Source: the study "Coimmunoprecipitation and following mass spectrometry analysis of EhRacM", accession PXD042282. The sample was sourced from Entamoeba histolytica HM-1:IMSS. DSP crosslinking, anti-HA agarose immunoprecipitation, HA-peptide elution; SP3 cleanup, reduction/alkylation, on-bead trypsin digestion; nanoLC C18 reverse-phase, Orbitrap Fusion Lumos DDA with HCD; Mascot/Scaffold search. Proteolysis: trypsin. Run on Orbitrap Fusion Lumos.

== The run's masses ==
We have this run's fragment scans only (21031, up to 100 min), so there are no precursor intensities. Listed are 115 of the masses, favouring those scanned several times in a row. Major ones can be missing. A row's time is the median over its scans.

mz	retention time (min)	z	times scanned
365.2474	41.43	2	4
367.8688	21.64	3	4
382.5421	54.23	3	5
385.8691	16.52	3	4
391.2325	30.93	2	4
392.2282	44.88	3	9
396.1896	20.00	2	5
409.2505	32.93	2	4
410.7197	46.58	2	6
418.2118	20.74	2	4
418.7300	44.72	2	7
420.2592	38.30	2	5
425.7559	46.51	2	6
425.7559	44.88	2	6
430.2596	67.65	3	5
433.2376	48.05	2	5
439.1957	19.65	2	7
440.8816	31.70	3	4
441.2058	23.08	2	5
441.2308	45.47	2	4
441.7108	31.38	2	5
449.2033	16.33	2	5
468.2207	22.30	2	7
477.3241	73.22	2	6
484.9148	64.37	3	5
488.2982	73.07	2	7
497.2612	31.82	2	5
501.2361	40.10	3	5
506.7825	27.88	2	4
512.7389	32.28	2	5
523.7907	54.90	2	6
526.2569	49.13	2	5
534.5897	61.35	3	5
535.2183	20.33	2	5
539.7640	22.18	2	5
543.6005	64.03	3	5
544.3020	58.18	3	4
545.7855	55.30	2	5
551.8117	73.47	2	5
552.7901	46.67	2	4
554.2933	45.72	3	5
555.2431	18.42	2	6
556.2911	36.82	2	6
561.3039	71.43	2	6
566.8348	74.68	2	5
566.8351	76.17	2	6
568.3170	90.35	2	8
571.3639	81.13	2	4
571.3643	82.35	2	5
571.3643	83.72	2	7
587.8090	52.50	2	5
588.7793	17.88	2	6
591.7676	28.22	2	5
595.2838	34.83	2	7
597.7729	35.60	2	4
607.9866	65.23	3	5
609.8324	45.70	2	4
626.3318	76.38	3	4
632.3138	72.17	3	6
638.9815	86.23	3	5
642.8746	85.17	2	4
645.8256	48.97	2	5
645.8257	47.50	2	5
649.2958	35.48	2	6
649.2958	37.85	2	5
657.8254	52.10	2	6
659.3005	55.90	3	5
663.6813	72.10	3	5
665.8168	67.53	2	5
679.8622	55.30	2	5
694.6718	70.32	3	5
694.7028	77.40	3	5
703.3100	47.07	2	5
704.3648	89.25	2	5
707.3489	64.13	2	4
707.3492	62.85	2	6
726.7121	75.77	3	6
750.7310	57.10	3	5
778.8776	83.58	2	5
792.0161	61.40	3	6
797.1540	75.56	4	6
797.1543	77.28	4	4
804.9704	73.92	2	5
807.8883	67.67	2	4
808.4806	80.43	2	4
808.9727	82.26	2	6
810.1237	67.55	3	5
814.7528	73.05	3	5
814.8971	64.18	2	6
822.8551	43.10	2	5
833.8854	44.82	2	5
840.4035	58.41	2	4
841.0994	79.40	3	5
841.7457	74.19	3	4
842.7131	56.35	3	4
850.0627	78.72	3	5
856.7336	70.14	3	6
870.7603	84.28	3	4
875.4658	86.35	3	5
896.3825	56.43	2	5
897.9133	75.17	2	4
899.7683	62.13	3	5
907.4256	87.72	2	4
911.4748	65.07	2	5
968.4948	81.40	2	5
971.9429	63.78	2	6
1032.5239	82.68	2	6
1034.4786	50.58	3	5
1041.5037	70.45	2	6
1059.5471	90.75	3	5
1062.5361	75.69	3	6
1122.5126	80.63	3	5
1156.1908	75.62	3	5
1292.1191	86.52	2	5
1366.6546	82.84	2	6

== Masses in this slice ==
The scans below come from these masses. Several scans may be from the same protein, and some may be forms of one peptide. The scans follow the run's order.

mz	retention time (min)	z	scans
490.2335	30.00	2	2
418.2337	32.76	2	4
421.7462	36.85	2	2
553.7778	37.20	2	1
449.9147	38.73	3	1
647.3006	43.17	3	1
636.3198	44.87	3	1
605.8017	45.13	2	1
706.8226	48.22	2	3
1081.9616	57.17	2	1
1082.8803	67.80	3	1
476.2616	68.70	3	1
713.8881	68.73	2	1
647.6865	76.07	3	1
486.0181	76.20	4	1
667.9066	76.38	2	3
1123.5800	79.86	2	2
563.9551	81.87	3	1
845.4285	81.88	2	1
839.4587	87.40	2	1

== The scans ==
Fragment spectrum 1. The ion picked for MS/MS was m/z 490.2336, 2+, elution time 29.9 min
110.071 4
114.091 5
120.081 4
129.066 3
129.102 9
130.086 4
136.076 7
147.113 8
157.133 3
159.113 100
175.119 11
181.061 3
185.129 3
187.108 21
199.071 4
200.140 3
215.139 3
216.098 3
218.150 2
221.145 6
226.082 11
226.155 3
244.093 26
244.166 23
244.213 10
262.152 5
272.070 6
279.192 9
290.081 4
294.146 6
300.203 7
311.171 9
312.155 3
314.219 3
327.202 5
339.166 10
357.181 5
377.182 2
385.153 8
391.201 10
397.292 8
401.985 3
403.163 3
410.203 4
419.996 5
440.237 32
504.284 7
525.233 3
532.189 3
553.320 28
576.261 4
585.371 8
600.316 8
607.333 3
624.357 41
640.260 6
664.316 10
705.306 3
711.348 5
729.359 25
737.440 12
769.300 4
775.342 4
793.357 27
Best match: SVEC(cam)IM(ox)PK (confidence 99%)
Protein: Phosphotransferase (EHI_098290, A0A8U0WP42)
Annotation: {"y1-H2O": 129.10, "y1-NH3": 130.09, "y1": 147.11, "a2": 159.11, "b2": 187.11, "y2-H2O": 226.16, "y2": 244.17, "y3-CH4SO": 327.20, "int. EC(cam)I-H2O": 385.15, "y3": 391.20, "int. EC(cam)I": 403.16, "y4": 504.28, "y5-CH4SO": 600.32, "y5": 664.32, "y6-CH4SO": 729.36, "y6-H2O": 775.34, "y6": 793.36}

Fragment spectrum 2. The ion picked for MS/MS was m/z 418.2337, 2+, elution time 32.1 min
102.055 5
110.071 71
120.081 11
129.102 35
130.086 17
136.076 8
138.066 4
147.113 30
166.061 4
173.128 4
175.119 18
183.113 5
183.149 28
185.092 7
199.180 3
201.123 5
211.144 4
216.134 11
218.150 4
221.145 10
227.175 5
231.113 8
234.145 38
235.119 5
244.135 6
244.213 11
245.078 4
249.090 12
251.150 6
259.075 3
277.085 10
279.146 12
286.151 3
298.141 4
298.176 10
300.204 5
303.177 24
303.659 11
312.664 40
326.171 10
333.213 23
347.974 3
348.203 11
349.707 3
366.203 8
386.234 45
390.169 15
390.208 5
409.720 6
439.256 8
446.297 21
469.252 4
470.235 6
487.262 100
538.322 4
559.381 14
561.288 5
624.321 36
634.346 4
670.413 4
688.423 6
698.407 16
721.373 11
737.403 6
Best match: M(ox)EIIVSK (confidence 99%)
Protein: Phosphotransferase (EHI_098290, A0A8U0WP42)
Annotation: {"E immonium": 102.06, "y1-H2O": 129.10, "y1-NH3": 130.09, "y1": 147.11, "y2-H2O": 216.13, "y2": 234.15, "a2": 249.09, "b2-H2O": 259.08, "b2": 277.09, "b3-CH4SO": 326.17, "y3": 333.21, "precursor-CH4SO²⁺": 386.23, "b3": 390.17, "precursor-NH3²⁺": 409.72, "b4-CH4SO": 439.26, "y4": 446.30, "b5-CH4SO": 538.32, "y5": 559.38, "y6-H2O": 670.41, "y6": 688.42}

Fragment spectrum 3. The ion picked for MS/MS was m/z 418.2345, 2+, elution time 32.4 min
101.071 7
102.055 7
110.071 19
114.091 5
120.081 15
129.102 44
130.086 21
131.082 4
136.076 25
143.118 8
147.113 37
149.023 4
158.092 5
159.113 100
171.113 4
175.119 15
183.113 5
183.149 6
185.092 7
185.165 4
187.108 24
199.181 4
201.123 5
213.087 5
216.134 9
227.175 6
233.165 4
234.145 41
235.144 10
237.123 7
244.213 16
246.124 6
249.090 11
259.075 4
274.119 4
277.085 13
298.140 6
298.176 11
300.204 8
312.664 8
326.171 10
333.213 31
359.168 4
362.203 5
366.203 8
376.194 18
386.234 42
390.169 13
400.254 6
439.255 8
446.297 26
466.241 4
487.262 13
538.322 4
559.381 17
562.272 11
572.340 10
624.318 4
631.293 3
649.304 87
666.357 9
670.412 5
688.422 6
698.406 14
The same precursor as scan 2 and at about the same time. Recurring here: scan 2's b2, b3, y1, y2, y3, y4, y5 and y6.
Best match: M(ox)EIIVSK (confidence 99%)
Protein: Phosphotransferase (EHI_098290, A0A8U0WP42)
Annotation: {"E immonium": 102.06, "y1-H2O": 129.10, "y1-NH3": 130.09, "y1": 147.11, "b2-CH4SO": 213.09, "y2-H2O": 216.13, "y2": 234.15, "a2": 249.09, "b2-H2O": 259.08, "b2": 277.09, "b3-CH4SO": 326.17, "y3": 333.21, "precursor-CH4SO²⁺": 386.23, "b3": 390.17, "b4-CH4SO": 439.26, "y4": 446.30, "b5-CH4SO": 538.32, "y5": 559.38, "y6-H2O": 670.41, "y6": 688.42}

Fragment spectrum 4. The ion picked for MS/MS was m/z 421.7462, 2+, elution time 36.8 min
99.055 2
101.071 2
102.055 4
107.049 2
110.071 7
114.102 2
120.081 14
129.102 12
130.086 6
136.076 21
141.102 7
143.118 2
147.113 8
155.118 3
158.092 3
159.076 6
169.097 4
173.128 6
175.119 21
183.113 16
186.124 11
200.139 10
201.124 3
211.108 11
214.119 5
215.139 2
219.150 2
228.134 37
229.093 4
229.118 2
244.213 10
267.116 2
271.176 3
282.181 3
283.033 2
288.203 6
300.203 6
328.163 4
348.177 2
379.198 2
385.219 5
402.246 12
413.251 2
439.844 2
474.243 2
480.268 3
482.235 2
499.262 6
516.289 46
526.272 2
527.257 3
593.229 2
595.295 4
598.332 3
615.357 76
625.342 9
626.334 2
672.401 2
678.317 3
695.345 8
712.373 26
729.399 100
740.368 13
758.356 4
Best match: INVNNIR (confidence 99%)
Protein: Phosphotransferase (EHI_098290, A0A8U0WP42)
Annotation: {"y1-NH3": 158.09, "y1": 175.12, "int. NV-CO": 186.12, "a2": 200.14, "b2-NH3": 211.11, "int. NV": 214.12, "b2": 228.13, "int. NN": 229.09, "y2-NH3": 271.18, "y2": 288.20, "int. NVN": 328.16, "y3-NH3": 385.22, "y3": 402.25, "y4-NH3": 499.26, "y4": 516.29, "y5-NH3": 598.33, "y5": 615.36, "y6-NH3": 712.37, "y6": 729.40}

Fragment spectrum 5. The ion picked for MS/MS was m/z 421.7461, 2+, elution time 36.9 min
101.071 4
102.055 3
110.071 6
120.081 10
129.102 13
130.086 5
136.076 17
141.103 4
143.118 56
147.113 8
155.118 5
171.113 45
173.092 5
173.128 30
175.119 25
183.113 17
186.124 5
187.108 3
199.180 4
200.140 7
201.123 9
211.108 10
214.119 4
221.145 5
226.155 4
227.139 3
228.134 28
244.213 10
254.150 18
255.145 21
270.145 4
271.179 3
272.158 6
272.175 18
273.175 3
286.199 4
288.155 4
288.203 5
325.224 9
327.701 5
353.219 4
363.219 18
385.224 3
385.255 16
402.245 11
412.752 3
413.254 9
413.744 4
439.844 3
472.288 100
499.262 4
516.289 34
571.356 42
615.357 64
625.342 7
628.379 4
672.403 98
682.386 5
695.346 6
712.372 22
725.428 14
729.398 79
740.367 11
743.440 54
The same precursor as scan 4 and at about the same time. Shared peaks include that scan's b2, y1, y2, y3, y4, y5 and y6.
Best match: INVNNIR (confidence 99%)
Protein: Phosphotransferase (EHI_098290, A0A8U0WP42)
Annotation: {"y1": 175.12, "a2": 200.14, "b2-NH3": 211.11, "b2": 228.13, "y2-NH3": 271.18, "y2": 288.20, "y3": 402.25, "y4-NH3": 499.26, "y4": 516.29, "y5": 615.36, "y6-NH3": 712.37, "y6": 729.40}

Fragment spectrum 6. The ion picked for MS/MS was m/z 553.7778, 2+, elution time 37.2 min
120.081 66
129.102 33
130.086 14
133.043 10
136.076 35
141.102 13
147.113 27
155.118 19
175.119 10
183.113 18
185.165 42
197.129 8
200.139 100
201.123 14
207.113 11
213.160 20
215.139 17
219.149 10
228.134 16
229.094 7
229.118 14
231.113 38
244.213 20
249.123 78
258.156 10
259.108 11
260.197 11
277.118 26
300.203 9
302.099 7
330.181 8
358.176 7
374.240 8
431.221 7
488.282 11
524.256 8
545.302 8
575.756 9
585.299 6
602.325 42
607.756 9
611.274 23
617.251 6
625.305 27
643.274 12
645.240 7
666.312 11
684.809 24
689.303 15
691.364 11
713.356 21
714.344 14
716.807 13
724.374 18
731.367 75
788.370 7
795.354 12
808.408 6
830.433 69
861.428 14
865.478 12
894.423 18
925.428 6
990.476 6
Best match: EFVENNNLK (confidence 99%)
Protein: Phosphotransferase (EHI_098290, A0A8U0WP42)
Annotation: {"F immonium": 120.08, "y1-H2O": 129.10, "y1-NH3": 130.09, "y1": 147.11, "a2": 249.12, "b2-H2O": 259.11, "y2": 260.20, "b2": 277.12, "b3-H2O": 358.18, "y3": 374.24, "y4": 488.28, "y5-NH3": 585.30, "y5": 602.33, "y6-H2O": 713.36, "y6-NH3": 714.34, "y6": 731.37, "y7": 830.43}

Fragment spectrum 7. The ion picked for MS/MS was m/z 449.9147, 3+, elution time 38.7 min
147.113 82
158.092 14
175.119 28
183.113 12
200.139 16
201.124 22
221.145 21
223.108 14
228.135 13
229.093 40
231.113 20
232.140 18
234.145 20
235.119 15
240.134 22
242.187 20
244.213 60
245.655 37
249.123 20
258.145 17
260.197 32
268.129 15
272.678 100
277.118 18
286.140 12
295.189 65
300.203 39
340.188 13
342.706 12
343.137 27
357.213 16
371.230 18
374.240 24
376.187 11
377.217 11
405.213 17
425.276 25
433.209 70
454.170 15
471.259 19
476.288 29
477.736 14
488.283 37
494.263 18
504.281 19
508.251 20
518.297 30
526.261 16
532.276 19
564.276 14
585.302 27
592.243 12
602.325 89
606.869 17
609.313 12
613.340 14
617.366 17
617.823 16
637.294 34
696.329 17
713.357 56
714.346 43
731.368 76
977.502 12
Relative to scan 6, the neutral mass is about 241.18 Da heavier. The peaks in common include scan 6's y1, y2, y3, y4, y5 and y6. Moved by the same mass: that scan's b2 to 518.30 (b4 here).
Best match: IKEFVENNNLK (confidence 99%)
Protein: Phosphotransferase (EHI_098290, A0A8U0WP42)
Annotation: {"y1": 147.11, "b2": 242.19, "y2": 260.20, "int. NNN": 343.14, "y3-NH3": 357.21, "b3": 371.23, "y3": 374.24, "int. EFV": 376.19, "int. KEF": 405.21, "y4-NH3": 471.26, "y4": 488.28, "int. KEFV": 504.28, "b4": 518.30, "y5-NH3": 585.30, "y5": 602.33, "y10-NH3²⁺": 609.31, "b5": 617.37, "y10²⁺": 617.82, "y6-H2O": 713.36, "y6-NH3": 714.35, "y6": 731.37, "y8": 977.50}

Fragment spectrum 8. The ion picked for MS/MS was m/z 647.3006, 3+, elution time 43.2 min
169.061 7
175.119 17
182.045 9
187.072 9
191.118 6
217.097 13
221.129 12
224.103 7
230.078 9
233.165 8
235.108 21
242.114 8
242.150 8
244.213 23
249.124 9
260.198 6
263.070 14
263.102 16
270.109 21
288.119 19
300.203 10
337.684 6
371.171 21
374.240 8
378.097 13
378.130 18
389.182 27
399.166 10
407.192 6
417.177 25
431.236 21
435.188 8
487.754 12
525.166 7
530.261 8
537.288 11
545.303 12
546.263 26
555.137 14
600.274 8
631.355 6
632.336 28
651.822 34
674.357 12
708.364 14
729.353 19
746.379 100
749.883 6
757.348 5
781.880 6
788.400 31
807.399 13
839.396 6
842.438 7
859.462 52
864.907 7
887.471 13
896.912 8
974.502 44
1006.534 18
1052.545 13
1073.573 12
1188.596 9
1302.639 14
Best match: FDDM(ox)INDVSVNKDQQR (confidence 99%)
Protein: Phosphotransferase (EHI_098290, A0A8U0WP42)
Annotation: {"y1": 175.12, "a2": 235.11, "b2": 263.10, "y5²⁺": 337.68, "int. DDM(ox)": 378.10, "b3": 378.13, "y3": 431.24, "y8²⁺": 487.75, "b4": 525.17, "y9²⁺": 537.29, "y4": 546.26, "y11²⁺": 651.82, "y5": 674.36, "y12²⁺": 708.36, "y13-CH4SO²⁺": 749.88, "y13²⁺": 781.88, "y6": 788.40, "y14-CH4SO²⁺": 807.40, "y14²⁺": 839.40, "y15-CH4SO²⁺": 864.91, "y7": 887.47, "y15²⁺": 896.91, "y8": 974.50, "y9": 1073.57, "y10": 1188.60, "y11": 1302.64}
Further peaks fit a co-eluting peptide: EGTFINSGNNIK [z=2] - b2 187.07, y2 260.20, b3 288.12, y3 374.24, b4 435.19, y5 545.30, y6 632.34, y7 746.38, y8 859.46, y9 1006.53

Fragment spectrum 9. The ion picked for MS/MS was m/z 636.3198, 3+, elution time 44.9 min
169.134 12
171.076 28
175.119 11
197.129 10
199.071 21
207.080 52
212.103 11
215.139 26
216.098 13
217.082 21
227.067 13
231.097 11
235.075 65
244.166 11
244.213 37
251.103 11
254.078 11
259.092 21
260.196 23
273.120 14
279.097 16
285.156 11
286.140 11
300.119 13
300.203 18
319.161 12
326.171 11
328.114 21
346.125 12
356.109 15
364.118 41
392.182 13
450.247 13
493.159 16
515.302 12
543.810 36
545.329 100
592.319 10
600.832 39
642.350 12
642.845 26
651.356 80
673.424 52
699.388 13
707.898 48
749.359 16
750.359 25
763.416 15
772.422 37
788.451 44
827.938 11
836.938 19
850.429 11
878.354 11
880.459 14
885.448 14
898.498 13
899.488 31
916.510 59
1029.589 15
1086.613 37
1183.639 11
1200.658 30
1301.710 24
Best match: M(ox)SEELTNGLQDKPSTLK (confidence 99%)
Protein: a variant or close relative of Phosphotransferase (EHI_098290, A0A8U0WP42)
Annotation: {"b2-CH4SO": 171.08, "int. LT-H2O": 197.13, "int. SE-H2O": 199.07, "a2": 207.08, "int. LT": 215.14, "int. TN": 216.10, "int. SE": 217.08, "int. EE-CO": 231.10, "b2": 235.08, "int. EE": 259.09, "y2": 260.20, "int. TNG": 273.12, "int. NGL": 285.16, "int. PST": 286.14, "b3-CH4SO": 300.12, "int. SEE-H2O": 328.11, "int. SEE": 346.13, "b3": 364.12, "y8-NH3²⁺": 450.25, "b4": 493.16, "y9²⁺": 515.30, "y10²⁺": 543.81, "y5": 545.33, "y11-NH3²⁺": 592.32, "y11²⁺": 600.83, "y12-H2O²⁺": 642.35, "y12-NH3²⁺": 642.85, "y12²⁺": 651.36, "y6": 673.42, "y13-NH3²⁺": 699.39, "y13²⁺": 707.90, "y14-H2O²⁺": 763.42, "y14²⁺": 772.42, "y7": 788.45, "y15-H2O²⁺": 827.94, "y15²⁺": 836.94, "b8": 878.35, "y16²⁺": 880.46, "y8-H2O": 898.50, "y8-NH3": 899.49, "y8": 916.51, "y9": 1029.59, "y10": 1086.61, "y11-NH3": 1183.64, "y11": 1200.66, "y12": 1301.71}

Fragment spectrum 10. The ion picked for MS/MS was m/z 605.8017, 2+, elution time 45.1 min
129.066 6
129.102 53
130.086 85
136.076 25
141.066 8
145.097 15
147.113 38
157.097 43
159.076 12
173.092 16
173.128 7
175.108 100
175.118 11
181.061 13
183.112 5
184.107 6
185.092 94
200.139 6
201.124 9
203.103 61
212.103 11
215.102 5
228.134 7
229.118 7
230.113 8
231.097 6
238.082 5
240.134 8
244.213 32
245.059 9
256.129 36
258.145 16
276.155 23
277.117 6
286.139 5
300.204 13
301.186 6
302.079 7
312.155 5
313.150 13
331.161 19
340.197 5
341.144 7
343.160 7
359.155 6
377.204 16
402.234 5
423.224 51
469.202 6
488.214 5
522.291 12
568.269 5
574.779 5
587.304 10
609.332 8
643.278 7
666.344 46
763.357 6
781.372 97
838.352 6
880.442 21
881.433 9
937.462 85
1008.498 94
Best match: TTAGVDGSVFEK (confidence 99%)
Protein: a variant or close relative of Phosphotransferase (EHI_098290, A0A8U0WP42)
Annotation: {"int. AG": 129.07, "y1-H2O": 129.10, "y1-NH3": 130.09, "int. TA-CO": 145.10, "y1": 147.11, "int. GV": 157.10, "int. TA": 173.09, "a2": 175.11, "b2-H2O": 185.09, "b2": 203.10, "int. TAG-H2O": 212.10, "int. VD": 215.10, "int. AGV": 228.13, "int. TAG": 230.11, "b3-H2O": 256.13, "y2-H2O": 258.15, "y2": 276.16, "int. FE": 277.12, "b4-H2O": 313.15, "b4": 331.16, "int. AGVD": 343.16, "int. VDGS": 359.16, "y3": 423.22, "y4": 522.29, "y6": 666.34, "y7-H2O": 763.36, "y7": 781.37, "y8": 880.44, "y9": 937.46, "y10": 1008.50}

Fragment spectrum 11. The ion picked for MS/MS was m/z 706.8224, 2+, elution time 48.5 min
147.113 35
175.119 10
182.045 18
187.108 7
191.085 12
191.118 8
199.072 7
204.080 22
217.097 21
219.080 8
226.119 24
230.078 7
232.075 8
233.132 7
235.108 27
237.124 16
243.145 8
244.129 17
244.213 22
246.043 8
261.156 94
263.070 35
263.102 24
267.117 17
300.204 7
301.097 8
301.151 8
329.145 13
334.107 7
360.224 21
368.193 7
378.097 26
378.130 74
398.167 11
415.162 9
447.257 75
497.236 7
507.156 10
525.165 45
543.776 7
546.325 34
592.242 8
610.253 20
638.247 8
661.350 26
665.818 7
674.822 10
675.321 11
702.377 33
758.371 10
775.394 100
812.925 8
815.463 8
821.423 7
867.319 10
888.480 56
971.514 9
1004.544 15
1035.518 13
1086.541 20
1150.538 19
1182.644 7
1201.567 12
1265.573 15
Compared with scan 8, this peptide measures about 527.25 Da lighter. Shared peaks include that scan's b2, b3 and b4. Moved by the same mass: that scan's y5 to 147.11 (y1 here), y6 to 261.16 (y2 here), y7 to 360.22 (y3 here), y8 to 447.26 (y4 here), y9 to 546.33 (y5 here).
Best match: FDDM(ox)INDVSVNK (confidence 99%)
Protein: Phosphotransferase (EHI_098290, A0A8U0WP42)
Annotation: {"y1": 147.11, "int. VS": 187.11, "int. ND": 230.08, "a2": 235.11, "y2-H2O": 243.15, "y2-NH3": 244.13, "y2": 261.16, "int. DM(ox)": 263.07, "b2": 263.10, "int. SVN": 301.15, "int. NDV": 329.15, "y3": 360.22, "int. DDM(ox)": 378.10, "b3": 378.13, "y4": 447.26, "b4-H2O": 507.16, "b4": 525.17, "y5": 546.33, "a5": 610.25, "b5": 638.25, "y6": 661.35, "precursor-CH4SO²⁺": 674.82, "precursor-CH4SO²⁺ isotope": 675.32, "y7-NH3": 758.37, "y7": 775.39, "b7": 867.32, "y8": 888.48, "y9-CH4SO": 971.51, "y9": 1035.52, "y10-CH4SO": 1086.54, "y10": 1150.54, "y11-CH4SO": 1201.57, "y11": 1265.57}

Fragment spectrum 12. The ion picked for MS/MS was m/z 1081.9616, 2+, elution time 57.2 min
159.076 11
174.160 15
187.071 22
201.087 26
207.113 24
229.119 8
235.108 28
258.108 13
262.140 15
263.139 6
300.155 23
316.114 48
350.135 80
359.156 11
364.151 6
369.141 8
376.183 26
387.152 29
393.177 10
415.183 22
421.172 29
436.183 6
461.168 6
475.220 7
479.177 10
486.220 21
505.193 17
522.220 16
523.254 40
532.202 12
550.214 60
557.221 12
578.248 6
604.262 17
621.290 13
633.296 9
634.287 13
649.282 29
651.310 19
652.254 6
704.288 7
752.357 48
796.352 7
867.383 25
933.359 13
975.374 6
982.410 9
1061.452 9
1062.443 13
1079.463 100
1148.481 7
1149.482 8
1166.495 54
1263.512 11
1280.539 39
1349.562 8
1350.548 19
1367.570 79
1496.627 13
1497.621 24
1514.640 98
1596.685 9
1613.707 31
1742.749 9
Best match: YADAEVFSNSPDDTQFNDK (confidence 99%)
Protein: Phosphotransferase (EHI_098290, A0A8U0WP42)
Annotation: {"int. AD-CO": 159.08, "int. AD": 187.07, "int. AE": 201.09, "a2": 207.11, "int. EV": 229.12, "b2": 235.11, "int. ADA": 258.11, "y2": 262.14, "int. AEV": 300.16, "int. DAE": 316.11, "b3": 350.14, "y3-NH3": 359.16, "y3": 376.18, "int. ADAE": 387.15, "a4": 393.18, "int. DAEV": 415.18, "b4": 421.17, "int. FSNS": 436.18, "a5": 522.22, "y4": 523.25, "b5-H2O": 532.20, "b5": 550.21, "int. PDDTQ": 557.22, "a6": 621.29, "y5-H2O": 633.30, "y5-NH3": 634.29, "b6": 649.28, "y5": 651.31, "int. PDDTQF": 704.29, "y6": 752.36, "b7": 796.35, "y7": 867.38, "y8": 982.41, "y9-H2O": 1061.45, "y9-NH3": 1062.44, "y9": 1079.46, "y10-H2O": 1148.48, "y10-H2O isotope": 1149.48, "y10": 1166.50, "y11-NH3": 1263.51, "y11": 1280.54, "y12-H2O": 1349.56, "y12-NH3": 1350.55, "y12": 1367.57, "y13-H2O": 1496.63, "y13-NH3": 1497.62, "y13": 1514.64, "y14-NH3": 1596.69, "y14": 1613.71, "y15": 1742.75}

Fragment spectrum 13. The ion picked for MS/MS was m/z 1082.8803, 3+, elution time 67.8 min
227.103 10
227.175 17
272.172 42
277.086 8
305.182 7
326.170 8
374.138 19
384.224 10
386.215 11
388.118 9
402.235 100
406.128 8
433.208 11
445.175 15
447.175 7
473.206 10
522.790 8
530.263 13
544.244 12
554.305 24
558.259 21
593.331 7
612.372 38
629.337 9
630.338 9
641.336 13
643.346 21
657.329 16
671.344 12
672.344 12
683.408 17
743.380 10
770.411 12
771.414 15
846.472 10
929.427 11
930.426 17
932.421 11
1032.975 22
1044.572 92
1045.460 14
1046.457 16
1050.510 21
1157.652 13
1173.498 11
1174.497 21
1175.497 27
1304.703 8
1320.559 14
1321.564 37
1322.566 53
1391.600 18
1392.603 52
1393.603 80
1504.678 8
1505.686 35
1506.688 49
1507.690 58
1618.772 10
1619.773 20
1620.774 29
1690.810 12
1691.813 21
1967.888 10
Best match: LLEEM(ox)ENGLQDKPSTLQM(ox)LPTYAPIPTGK (confidence 90%)
Protein: Phosphotransferase (EHI_098290, A0A8U0WP42)
Annotation: {"b2": 227.18, "y3": 305.18, "y4-H2O": 384.22, "int. EEM(ox)-H2O": 388.12, "y4": 402.24, "int. EEM(ox)": 406.13, "int. PTYA": 433.21, "y10²⁺": 522.79, "int. PTYAP": 530.26, "y6": 612.37, "int. PTYAPI": 643.35, "y7": 683.41, "y8": 846.47, "y10": 1044.57, "y11": 1157.65, "y12": 1304.70}

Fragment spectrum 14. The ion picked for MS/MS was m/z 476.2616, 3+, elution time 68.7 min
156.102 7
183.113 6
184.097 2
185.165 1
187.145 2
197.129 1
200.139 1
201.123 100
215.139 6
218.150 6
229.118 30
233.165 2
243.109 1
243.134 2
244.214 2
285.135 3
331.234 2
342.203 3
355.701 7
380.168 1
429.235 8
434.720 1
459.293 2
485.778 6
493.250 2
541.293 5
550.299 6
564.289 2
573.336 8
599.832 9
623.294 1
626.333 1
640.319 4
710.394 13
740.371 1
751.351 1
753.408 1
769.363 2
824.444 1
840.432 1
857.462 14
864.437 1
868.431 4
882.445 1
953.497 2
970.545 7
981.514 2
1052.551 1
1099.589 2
Best match: DIVEIFHNQLAK (confidence 99%)
Protein: Phosphotransferase (EHI_098290, A0A8U0WP42)
Annotation: {"y2-H2O": 200.14, "a2": 201.12, "int. EI-CO": 215.14, "y2": 218.15, "b2": 229.12, "int. NQ": 243.11, "int. EI": 243.13, "int. FH": 285.14, "y3": 331.23, "int. IVE": 342.20, "y6²⁺": 355.70, "int. HNQ": 380.17, "y7²⁺": 429.24, "y4": 459.29, "y8²⁺": 485.78, "int. HNQL": 493.25, "y9-H2O²⁺": 541.29, "y9²⁺": 550.30, "y5": 573.34, "y10²⁺": 599.83, "y6": 710.39, "y7-NH3": 840.43, "y7": 857.46, "y8": 970.55, "y9": 1099.59}

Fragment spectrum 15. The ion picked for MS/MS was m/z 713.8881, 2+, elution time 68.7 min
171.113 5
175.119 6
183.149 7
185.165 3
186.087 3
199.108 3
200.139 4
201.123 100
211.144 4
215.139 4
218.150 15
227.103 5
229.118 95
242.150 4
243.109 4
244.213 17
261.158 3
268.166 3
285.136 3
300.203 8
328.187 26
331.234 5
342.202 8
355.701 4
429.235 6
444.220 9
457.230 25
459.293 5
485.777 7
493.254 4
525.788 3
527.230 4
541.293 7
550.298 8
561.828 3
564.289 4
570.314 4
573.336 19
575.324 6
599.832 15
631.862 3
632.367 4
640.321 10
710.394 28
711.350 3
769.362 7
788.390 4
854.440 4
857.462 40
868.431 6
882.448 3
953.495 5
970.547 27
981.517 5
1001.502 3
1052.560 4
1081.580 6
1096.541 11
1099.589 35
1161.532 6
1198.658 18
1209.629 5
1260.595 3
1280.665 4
Same neutral mass as scan 14, in a different charge state and at about the same time. Recurring here: that scan's y6²⁺, y7, y7²⁺, y8, y8²⁺, y9, y9²⁺ and y10²⁺.
Best match: DIVEIFHNQLAK (confidence 99%)
Protein: Phosphotransferase (EHI_098290, A0A8U0WP42)
Annotation: {"y2-H2O": 200.14, "a2": 201.12, "y2": 218.15, "b2": 229.12, "int. QL": 242.15, "int. NQ": 243.11, "int. IF": 261.16, "int. FH": 285.14, "b3": 328.19, "y3": 331.23, "int. IVE": 342.20, "y6²⁺": 355.70, "y7²⁺": 429.24, "b4": 457.23, "y4": 459.29, "y8²⁺": 485.78, "int. HNQL": 493.25, "y9-H2O²⁺": 541.29, "y9²⁺": 550.30, "b5": 570.31, "y5": 573.34, "y10²⁺": 599.83, "y6": 710.39, "b7": 854.44, "y7": 857.46, "y8": 970.55, "y9-H2O": 1081.58, "b9": 1096.54, "y9": 1099.59, "y10": 1198.66, "b10": 1209.63, "b11": 1280.67}

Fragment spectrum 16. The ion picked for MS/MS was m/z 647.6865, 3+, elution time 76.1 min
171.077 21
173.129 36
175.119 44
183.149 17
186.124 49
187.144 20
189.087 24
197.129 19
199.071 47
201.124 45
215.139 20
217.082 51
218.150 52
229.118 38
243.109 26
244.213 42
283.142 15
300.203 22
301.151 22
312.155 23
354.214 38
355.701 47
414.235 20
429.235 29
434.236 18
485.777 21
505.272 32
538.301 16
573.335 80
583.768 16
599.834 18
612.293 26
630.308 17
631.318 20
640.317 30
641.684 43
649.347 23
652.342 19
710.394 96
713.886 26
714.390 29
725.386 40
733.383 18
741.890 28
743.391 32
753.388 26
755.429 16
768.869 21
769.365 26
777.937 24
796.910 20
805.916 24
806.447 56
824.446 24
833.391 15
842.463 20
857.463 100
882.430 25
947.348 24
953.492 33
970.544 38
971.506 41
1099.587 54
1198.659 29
Against scan 14, this peptide measures about 514.27 Da heavier. The peaks in common include scan 14's y6, y6²⁺, y7, y7²⁺, y8, y8²⁺, y9 and y10²⁺. Shifted by that mass: that scan's b2 to 743.39 (b7 here).
Best match: ESIGKDIVEIFHNQLAK (confidence 99%)
Protein: Phosphotransferase (EHI_098290, A0A8U0WP42)
Annotation: {"int. GK": 186.12, "a2": 189.09, "b2-H2O": 199.07, "y2-NH3": 201.12, "b2": 217.08, "y2": 218.15, "int. DI": 229.12, "int. NQ": 243.11, "int. GKD": 301.15, "b3-H2O": 312.16, "y6²⁺": 355.70, "int. IGKD": 414.24, "y7²⁺": 429.24, "y8²⁺": 485.78, "y5": 573.34, "y10²⁺": 599.83, "b6-H2O": 612.29, "b6": 630.31, "precursor-H2O³⁺": 641.68, "y6": 710.39, "y12²⁺": 713.89, "y12²⁺ isotope": 714.39, "b7-H2O": 725.39, "b13²⁺": 741.89, "b7": 743.39, "y13²⁺": 777.94, "b14-H2O²⁺": 796.91, "b14²⁺": 805.92, "y14²⁺": 806.45, "b8-H2O": 824.45, "b8": 842.46, "y7": 857.46, "b9-H2O": 953.49, "y8": 970.54, "b9": 971.51, "y9": 1099.59, "y10": 1198.66}

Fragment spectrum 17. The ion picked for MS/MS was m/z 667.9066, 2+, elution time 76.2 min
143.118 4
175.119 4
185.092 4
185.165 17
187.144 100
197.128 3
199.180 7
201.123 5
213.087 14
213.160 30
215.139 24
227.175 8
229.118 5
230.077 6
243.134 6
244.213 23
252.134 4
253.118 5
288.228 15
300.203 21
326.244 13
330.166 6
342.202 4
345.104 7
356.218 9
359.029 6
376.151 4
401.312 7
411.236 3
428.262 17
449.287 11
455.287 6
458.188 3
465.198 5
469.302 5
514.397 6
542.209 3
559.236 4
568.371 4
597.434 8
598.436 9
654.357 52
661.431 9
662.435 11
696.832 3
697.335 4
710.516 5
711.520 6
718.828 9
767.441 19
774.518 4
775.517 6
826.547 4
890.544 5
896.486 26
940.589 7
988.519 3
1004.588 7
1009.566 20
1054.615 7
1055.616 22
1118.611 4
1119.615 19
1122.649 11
Best match: VLLLEIPEPGVR (confidence 99%)
Protein: Phosphotransferase (EHI_098290, A0A8U0WP42)
Annotation: {"y1": 175.12, "a2": 185.17, "b2": 213.16, "b3": 326.24, "int. LLE": 356.22, "y4-NH3": 411.24, "y4": 428.26, "int. LLLE": 469.30, "b5": 568.37, "y6": 654.36, "y7": 767.44, "y8": 896.49, "y9": 1009.57, "y10": 1122.65}

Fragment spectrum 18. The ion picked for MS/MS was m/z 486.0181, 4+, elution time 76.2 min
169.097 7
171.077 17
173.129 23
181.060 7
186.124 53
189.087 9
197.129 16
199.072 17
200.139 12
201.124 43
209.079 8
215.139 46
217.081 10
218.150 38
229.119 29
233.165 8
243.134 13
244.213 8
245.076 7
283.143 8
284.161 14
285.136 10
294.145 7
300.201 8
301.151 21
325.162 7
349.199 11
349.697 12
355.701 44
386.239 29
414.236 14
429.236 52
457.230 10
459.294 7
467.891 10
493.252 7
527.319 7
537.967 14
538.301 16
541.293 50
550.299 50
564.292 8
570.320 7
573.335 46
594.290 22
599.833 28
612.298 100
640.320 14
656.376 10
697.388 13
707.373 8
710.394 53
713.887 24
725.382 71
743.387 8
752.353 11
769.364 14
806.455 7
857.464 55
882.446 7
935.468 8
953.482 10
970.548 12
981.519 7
The same neutral mass as scan 16, in a different charge state and at about the same time. The peaks in common include scan 16's y5, y6, y6²⁺, y7, y7²⁺, y8, y10²⁺ and y12²⁺.
Best match: ESIGKDIVEIFHNQLAK (confidence 99%)
Protein: Phosphotransferase (EHI_098290, A0A8U0WP42)
Annotation: {"int. GK": 186.12, "a2": 189.09, "b2-H2O": 199.07, "y2-H2O": 200.14, "y2-NH3": 201.12, "int. EI-CO": 215.14, "b2": 217.08, "y2": 218.15, "int. DI": 229.12, "int. EI": 243.13, "int. FH": 285.14, "int. GKD": 301.15, "y6²⁺": 355.70, "int. SIGK": 386.24, "int. IGKD": 414.24, "y7²⁺": 429.24, "int. DIVE": 457.23, "y4": 459.29, "int. HNQL": 493.25, "y14³⁺": 537.97, "y14³⁺ isotope": 538.30, "y9-H2O²⁺": 541.29, "y9²⁺": 550.30, "y5": 573.34, "y10²⁺": 599.83, "b6-H2O": 612.30, "y11²⁺": 656.38, "y6": 710.39, "y12²⁺": 713.89, "b7-H2O": 725.38, "b7": 743.39, "y7": 857.46, "y8": 970.55}

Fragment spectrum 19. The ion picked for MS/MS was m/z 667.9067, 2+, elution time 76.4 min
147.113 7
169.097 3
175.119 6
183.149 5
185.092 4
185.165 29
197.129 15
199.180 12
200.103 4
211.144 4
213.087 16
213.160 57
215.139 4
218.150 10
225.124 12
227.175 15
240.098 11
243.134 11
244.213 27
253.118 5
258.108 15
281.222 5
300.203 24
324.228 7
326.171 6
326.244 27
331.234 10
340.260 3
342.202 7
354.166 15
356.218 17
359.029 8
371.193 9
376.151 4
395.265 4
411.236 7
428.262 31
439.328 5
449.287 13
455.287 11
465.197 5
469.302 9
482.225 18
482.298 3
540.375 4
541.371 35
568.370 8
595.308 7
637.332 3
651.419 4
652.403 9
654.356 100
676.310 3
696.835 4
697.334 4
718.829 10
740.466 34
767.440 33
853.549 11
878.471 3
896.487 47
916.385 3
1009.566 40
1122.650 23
Same precursor as scan 17 and at about the same time. Shared peaks include scan 17's b5, y1, y4, y6, y7, y8, y9 and y10.
Best match: VLLLEIPEPGVR (confidence 99%)
Protein: Phosphotransferase (EHI_098290, A0A8U0WP42)
Annotation: {"y1": 175.12, "int. IP-CO": 183.15, "a2": 185.17, "int. LL-CO": 199.18, "int. IP": 211.14, "b2": 213.16, "int. LE-CO": 215.14, "int. LE-H2O": 225.12, "int. LL": 227.18, "int. LE": 243.13, "b3": 326.24, "int. LLL": 340.26, "int. LLE": 356.22, "y4-NH3": 411.24, "y4": 428.26, "b4": 439.33, "int. LLLE": 469.30, "a5": 540.38, "b5": 568.37, "y6-NH3": 637.33, "y6": 654.36, "y7": 767.44, "y8-H2O": 878.47, "y8": 896.49, "y9": 1009.57, "y10": 1122.65}

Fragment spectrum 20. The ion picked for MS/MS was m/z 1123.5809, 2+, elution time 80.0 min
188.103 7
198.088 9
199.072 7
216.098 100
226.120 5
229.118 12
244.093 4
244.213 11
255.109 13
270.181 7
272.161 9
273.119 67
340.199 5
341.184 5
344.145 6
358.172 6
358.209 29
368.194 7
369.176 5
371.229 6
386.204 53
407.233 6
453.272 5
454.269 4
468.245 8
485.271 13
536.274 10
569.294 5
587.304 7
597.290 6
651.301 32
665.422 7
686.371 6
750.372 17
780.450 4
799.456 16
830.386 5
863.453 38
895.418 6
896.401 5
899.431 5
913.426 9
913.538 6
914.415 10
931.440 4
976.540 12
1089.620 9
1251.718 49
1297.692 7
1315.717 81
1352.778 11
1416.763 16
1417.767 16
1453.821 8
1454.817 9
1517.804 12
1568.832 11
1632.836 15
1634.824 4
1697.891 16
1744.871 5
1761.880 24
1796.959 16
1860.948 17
Best match: NTGIVEDTTPELILVDEM(ox)LK (confidence 99%)
Protein: a variant or close relative of Phosphotransferase (EHI_098290, A0A8U0WP42)
Annotation: {"a2": 188.10, "b2-H2O": 198.09, "b2-NH3": 199.07, "b2": 216.10, "int. VE": 229.12, "b3-H2O": 255.11, "int. GIV": 270.18, "int. TGI": 272.16, "b3": 273.12, "int. VED": 344.15, "a4": 358.21, "b4-H2O": 368.19, "b4-NH3": 369.18, "int. TGIV": 371.23, "b4": 386.20, "y3": 407.23, "int. PELI": 453.27, "b5-NH3": 468.25, "b5": 485.27, "y4": 536.27, "y5-CH4SO": 587.30, "b6-NH3": 597.29, "y5": 651.30, "int. PELILV": 665.42, "y6-CH4SO": 686.37, "y6": 750.37, "y7-CH4SO": 799.46, "b8": 830.39, "y7": 863.45, "b9-H2O": 913.43, "b9-NH3": 914.42, "b9": 931.44, "y8": 976.54, "y9": 1089.62, "y11-CH4SO": 1251.72, "y11": 1315.72, "y12": 1416.76, "y12 isotope": 1417.77, "y13-CH4SO": 1453.82, "y13-CH4SO isotope": 1454.82, "y13": 1517.80, "y14-CH4SO": 1568.83, "y14": 1632.84, "y15-CH4SO": 1697.89, "y15": 1761.88, "y16-CH4SO": 1796.96, "y16": 1860.95}

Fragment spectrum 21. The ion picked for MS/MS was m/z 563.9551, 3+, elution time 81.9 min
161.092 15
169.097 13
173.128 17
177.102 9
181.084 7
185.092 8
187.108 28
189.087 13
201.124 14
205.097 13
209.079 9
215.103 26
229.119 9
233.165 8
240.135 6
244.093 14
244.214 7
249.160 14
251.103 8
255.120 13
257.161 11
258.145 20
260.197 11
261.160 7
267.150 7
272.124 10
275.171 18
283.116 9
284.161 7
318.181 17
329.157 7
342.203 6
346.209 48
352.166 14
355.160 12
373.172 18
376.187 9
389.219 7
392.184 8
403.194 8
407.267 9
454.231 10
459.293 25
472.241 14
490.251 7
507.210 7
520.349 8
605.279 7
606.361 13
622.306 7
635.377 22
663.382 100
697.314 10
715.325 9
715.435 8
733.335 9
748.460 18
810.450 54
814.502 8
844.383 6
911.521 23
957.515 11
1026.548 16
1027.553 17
Best match: TSTTVDQFFGFIAQK (confidence 99%)
Protein: Phosphotransferase (EHI_098290, A0A8U0WP42)
Annotation: {"a2": 161.09, "int. TV-CO": 173.13, "int. FG-CO": 177.10, "b2": 189.09, "int. TV": 201.12, "int. FG": 205.10, "int. FI-CO": 233.17, "int. DQ": 244.09, "y2-H2O": 257.16, "y2-NH3": 258.15, "int. FI": 261.16, "b3-H2O": 272.12, "y2": 275.17, "int. GFI": 318.18, "y3": 346.21, "int. FFG": 352.17, "b4-H2O": 373.17, "int. GFIA": 389.22, "y4": 459.29, "b5-H2O": 472.24, "b5": 490.25, "b6": 605.28, "y5": 606.36, "y6": 663.38, "b7-H2O": 715.33, "b7": 733.34, "y7": 810.45, "y8": 957.52}
Further peaks fit a co-eluting peptide: VDYIDLFIK [z=2] - b2 215.10, y2 260.20, y3 407.27, y4 520.35, y5 635.38, y6 748.46, y7 911.52, y8 1026.55

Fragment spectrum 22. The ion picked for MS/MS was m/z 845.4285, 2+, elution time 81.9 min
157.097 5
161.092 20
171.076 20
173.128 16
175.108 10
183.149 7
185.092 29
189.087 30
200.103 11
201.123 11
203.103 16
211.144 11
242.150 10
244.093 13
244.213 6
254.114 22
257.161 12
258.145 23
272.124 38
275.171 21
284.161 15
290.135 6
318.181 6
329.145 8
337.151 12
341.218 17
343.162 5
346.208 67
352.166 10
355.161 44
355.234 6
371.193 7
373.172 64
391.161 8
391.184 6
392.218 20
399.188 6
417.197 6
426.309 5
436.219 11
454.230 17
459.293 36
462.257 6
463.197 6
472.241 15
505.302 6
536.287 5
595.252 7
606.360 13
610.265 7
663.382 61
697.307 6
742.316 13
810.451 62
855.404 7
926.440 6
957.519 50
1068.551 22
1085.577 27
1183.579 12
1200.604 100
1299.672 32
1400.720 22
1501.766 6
The same neutral mass as scan 21, in a different charge state and at about the same time. Recurring here: scan 21's b2, y2, y3, y4, y5, y6, y7 and y8.
Best match: TSTTVDQFFGFIAQK (confidence 99%)
Protein: Phosphotransferase (EHI_098290, A0A8U0WP42)
Annotation: {"a2": 161.09, "b2-H2O": 171.08, "int. TV-CO": 173.13, "int. TT-CO": 175.11, "int. TT-H2O": 185.09, "b2": 189.09, "int. AQ": 200.10, "int. TV": 201.12, "int. TT": 203.10, "int. DQ": 244.09, "y2-H2O": 257.16, "y2-NH3": 258.15, "b3-H2O": 272.12, "y2": 275.17, "b3": 290.14, "int. GFI": 318.18, "int. VDQ": 343.16, "y3": 346.21, "int. FFG": 352.17, "b4-H2O": 373.17, "int. DQF": 391.16, "b4": 391.18, "int. TTVD": 417.20, "y4": 459.29, "b5-H2O": 472.24, "y5": 606.36, "y6": 663.38, "y7": 810.45, "y8": 957.52, "y9-NH3": 1068.55, "y9": 1085.58, "y10-NH3": 1183.58, "y10": 1200.60, "y11": 1299.67, "y12": 1400.72, "y13": 1501.77}

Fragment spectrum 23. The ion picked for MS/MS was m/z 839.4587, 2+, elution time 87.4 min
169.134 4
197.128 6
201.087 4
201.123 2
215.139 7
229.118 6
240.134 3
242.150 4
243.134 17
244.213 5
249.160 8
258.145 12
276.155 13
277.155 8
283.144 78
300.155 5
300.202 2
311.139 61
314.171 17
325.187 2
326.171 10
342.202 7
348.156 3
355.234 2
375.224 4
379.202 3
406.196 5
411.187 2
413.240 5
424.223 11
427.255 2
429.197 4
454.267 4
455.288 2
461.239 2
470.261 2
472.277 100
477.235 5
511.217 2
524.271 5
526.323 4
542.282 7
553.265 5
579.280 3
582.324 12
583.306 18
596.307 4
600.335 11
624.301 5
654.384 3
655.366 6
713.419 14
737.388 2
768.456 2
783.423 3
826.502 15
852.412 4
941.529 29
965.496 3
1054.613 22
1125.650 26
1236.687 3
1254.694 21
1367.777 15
Best match: FYLEALDLLQPVEK (confidence 99%)
Protein: a variant or close relative of Phosphotransferase (EHI_098290, A0A8U0WP42)
Annotation: {"int. PV-CO": 169.13, "int. PV": 197.13, "int. EA": 201.09, "int. LD-CO": 201.12, "int. LE-CO": 215.14, "int. LD": 229.12, "int. LQ": 242.15, "int. LE": 243.13, "int. YL-CO": 249.16, "y2-H2O": 258.15, "y2": 276.16, "int. YL": 277.16, "a2": 283.14, "int. ALD": 300.16, "b2": 311.14, "int. LEA": 314.17, "int. QPV": 325.19, "int. PVE": 326.17, "int. LDL": 342.20, "int. LLQ": 355.23, "y3": 375.22, "int. YLE": 406.20, "int. ALDL": 413.24, "b3": 424.22, "int. LEAL": 427.26, "int. EALD": 429.20, "y4-H2O": 454.27, "int. LDLL": 455.29, "int. DLLQ": 470.26, "y4": 472.28, "int. YLEA": 477.24, "b4": 553.27, "y5-H2O": 582.32, "y5-NH3": 583.31, "a5": 596.31, "y5": 600.34, "b5": 624.30, "y6": 713.42, "b6": 737.39, "y7": 826.50, "b7": 852.41, "y8": 941.53, "b8": 965.50, "y9": 1054.61, "y10": 1125.65, "y11-H2O": 1236.69, "y11": 1254.69, "y12": 1367.78}

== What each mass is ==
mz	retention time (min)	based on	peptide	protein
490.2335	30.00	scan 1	SVEC(cam)IM(ox)PK	Phosphotransferase (A0A8U0WP42)
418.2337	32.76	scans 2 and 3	M(ox)EIIVSK	Phosphotransferase (A0A8U0WP42)
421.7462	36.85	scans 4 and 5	INVNNIR	Phosphotransferase (A0A8U0WP42)
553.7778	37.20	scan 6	EFVENNNLK	Phosphotransferase (A0A8U0WP42)
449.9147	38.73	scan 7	IKEFVENNNLK	Phosphotransferase (A0A8U0WP42)
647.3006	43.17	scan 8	FDDM(ox)INDVSVNKDQQR	Phosphotransferase (A0A8U0WP42)
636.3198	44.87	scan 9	M(ox)SEELTNGLQDKPSTLK	a variant or close relative of Phosphotransferase (A0A8U0WP42)
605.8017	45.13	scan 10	TTAGVDGSVFEK	a variant or close relative of Phosphotransferase (A0A8U0WP42)
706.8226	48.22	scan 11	FDDM(ox)INDVSVNK	Phosphotransferase (A0A8U0WP42)
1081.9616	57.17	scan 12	YADAEVFSNSPDDTQFNDK	Phosphotransferase (A0A8U0WP42)
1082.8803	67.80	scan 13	LLEEM(ox)ENGLQDKPSTLQM(ox)LPTYAPIPTGK	Phosphotransferase (A0A8U0WP42)
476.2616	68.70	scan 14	DIVEIFHNQLAK	Phosphotransferase (A0A8U0WP42)
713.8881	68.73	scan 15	DIVEIFHNQLAK	Phosphotransferase (A0A8U0WP42)
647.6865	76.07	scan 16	ESIGKDIVEIFHNQLAK	Phosphotransferase (A0A8U0WP42)
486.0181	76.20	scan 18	ESIGKDIVEIFHNQLAK	Phosphotransferase (A0A8U0WP42)
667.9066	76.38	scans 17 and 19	VLLLEIPEPGVR	Phosphotransferase (A0A8U0WP42)
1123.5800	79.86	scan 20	NTGIVEDTTPELILVDEM(ox)LK	a variant or close relative of Phosphotransferase (A0A8U0WP42)
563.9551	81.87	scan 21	TSTTVDQFFGFIAQK	Phosphotransferase (A0A8U0WP42)
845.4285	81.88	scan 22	TSTTVDQFFGFIAQK	Phosphotransferase (A0A8U0WP42)
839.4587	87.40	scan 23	FYLEALDLLQPVEK	a variant or close relative of Phosphotransferase (A0A8U0WP42)

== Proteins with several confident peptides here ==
- Scans 1, 2, 3, 4, 5, 6, 7, 8, 9, 10, 11, 12, 13, 14, 15, 16, 17, 18, 19, 20, 21, 22 and 23: 17 peptides of Phosphotransferase (EHI_098290, A0A8U0WP42) or of its close relatives.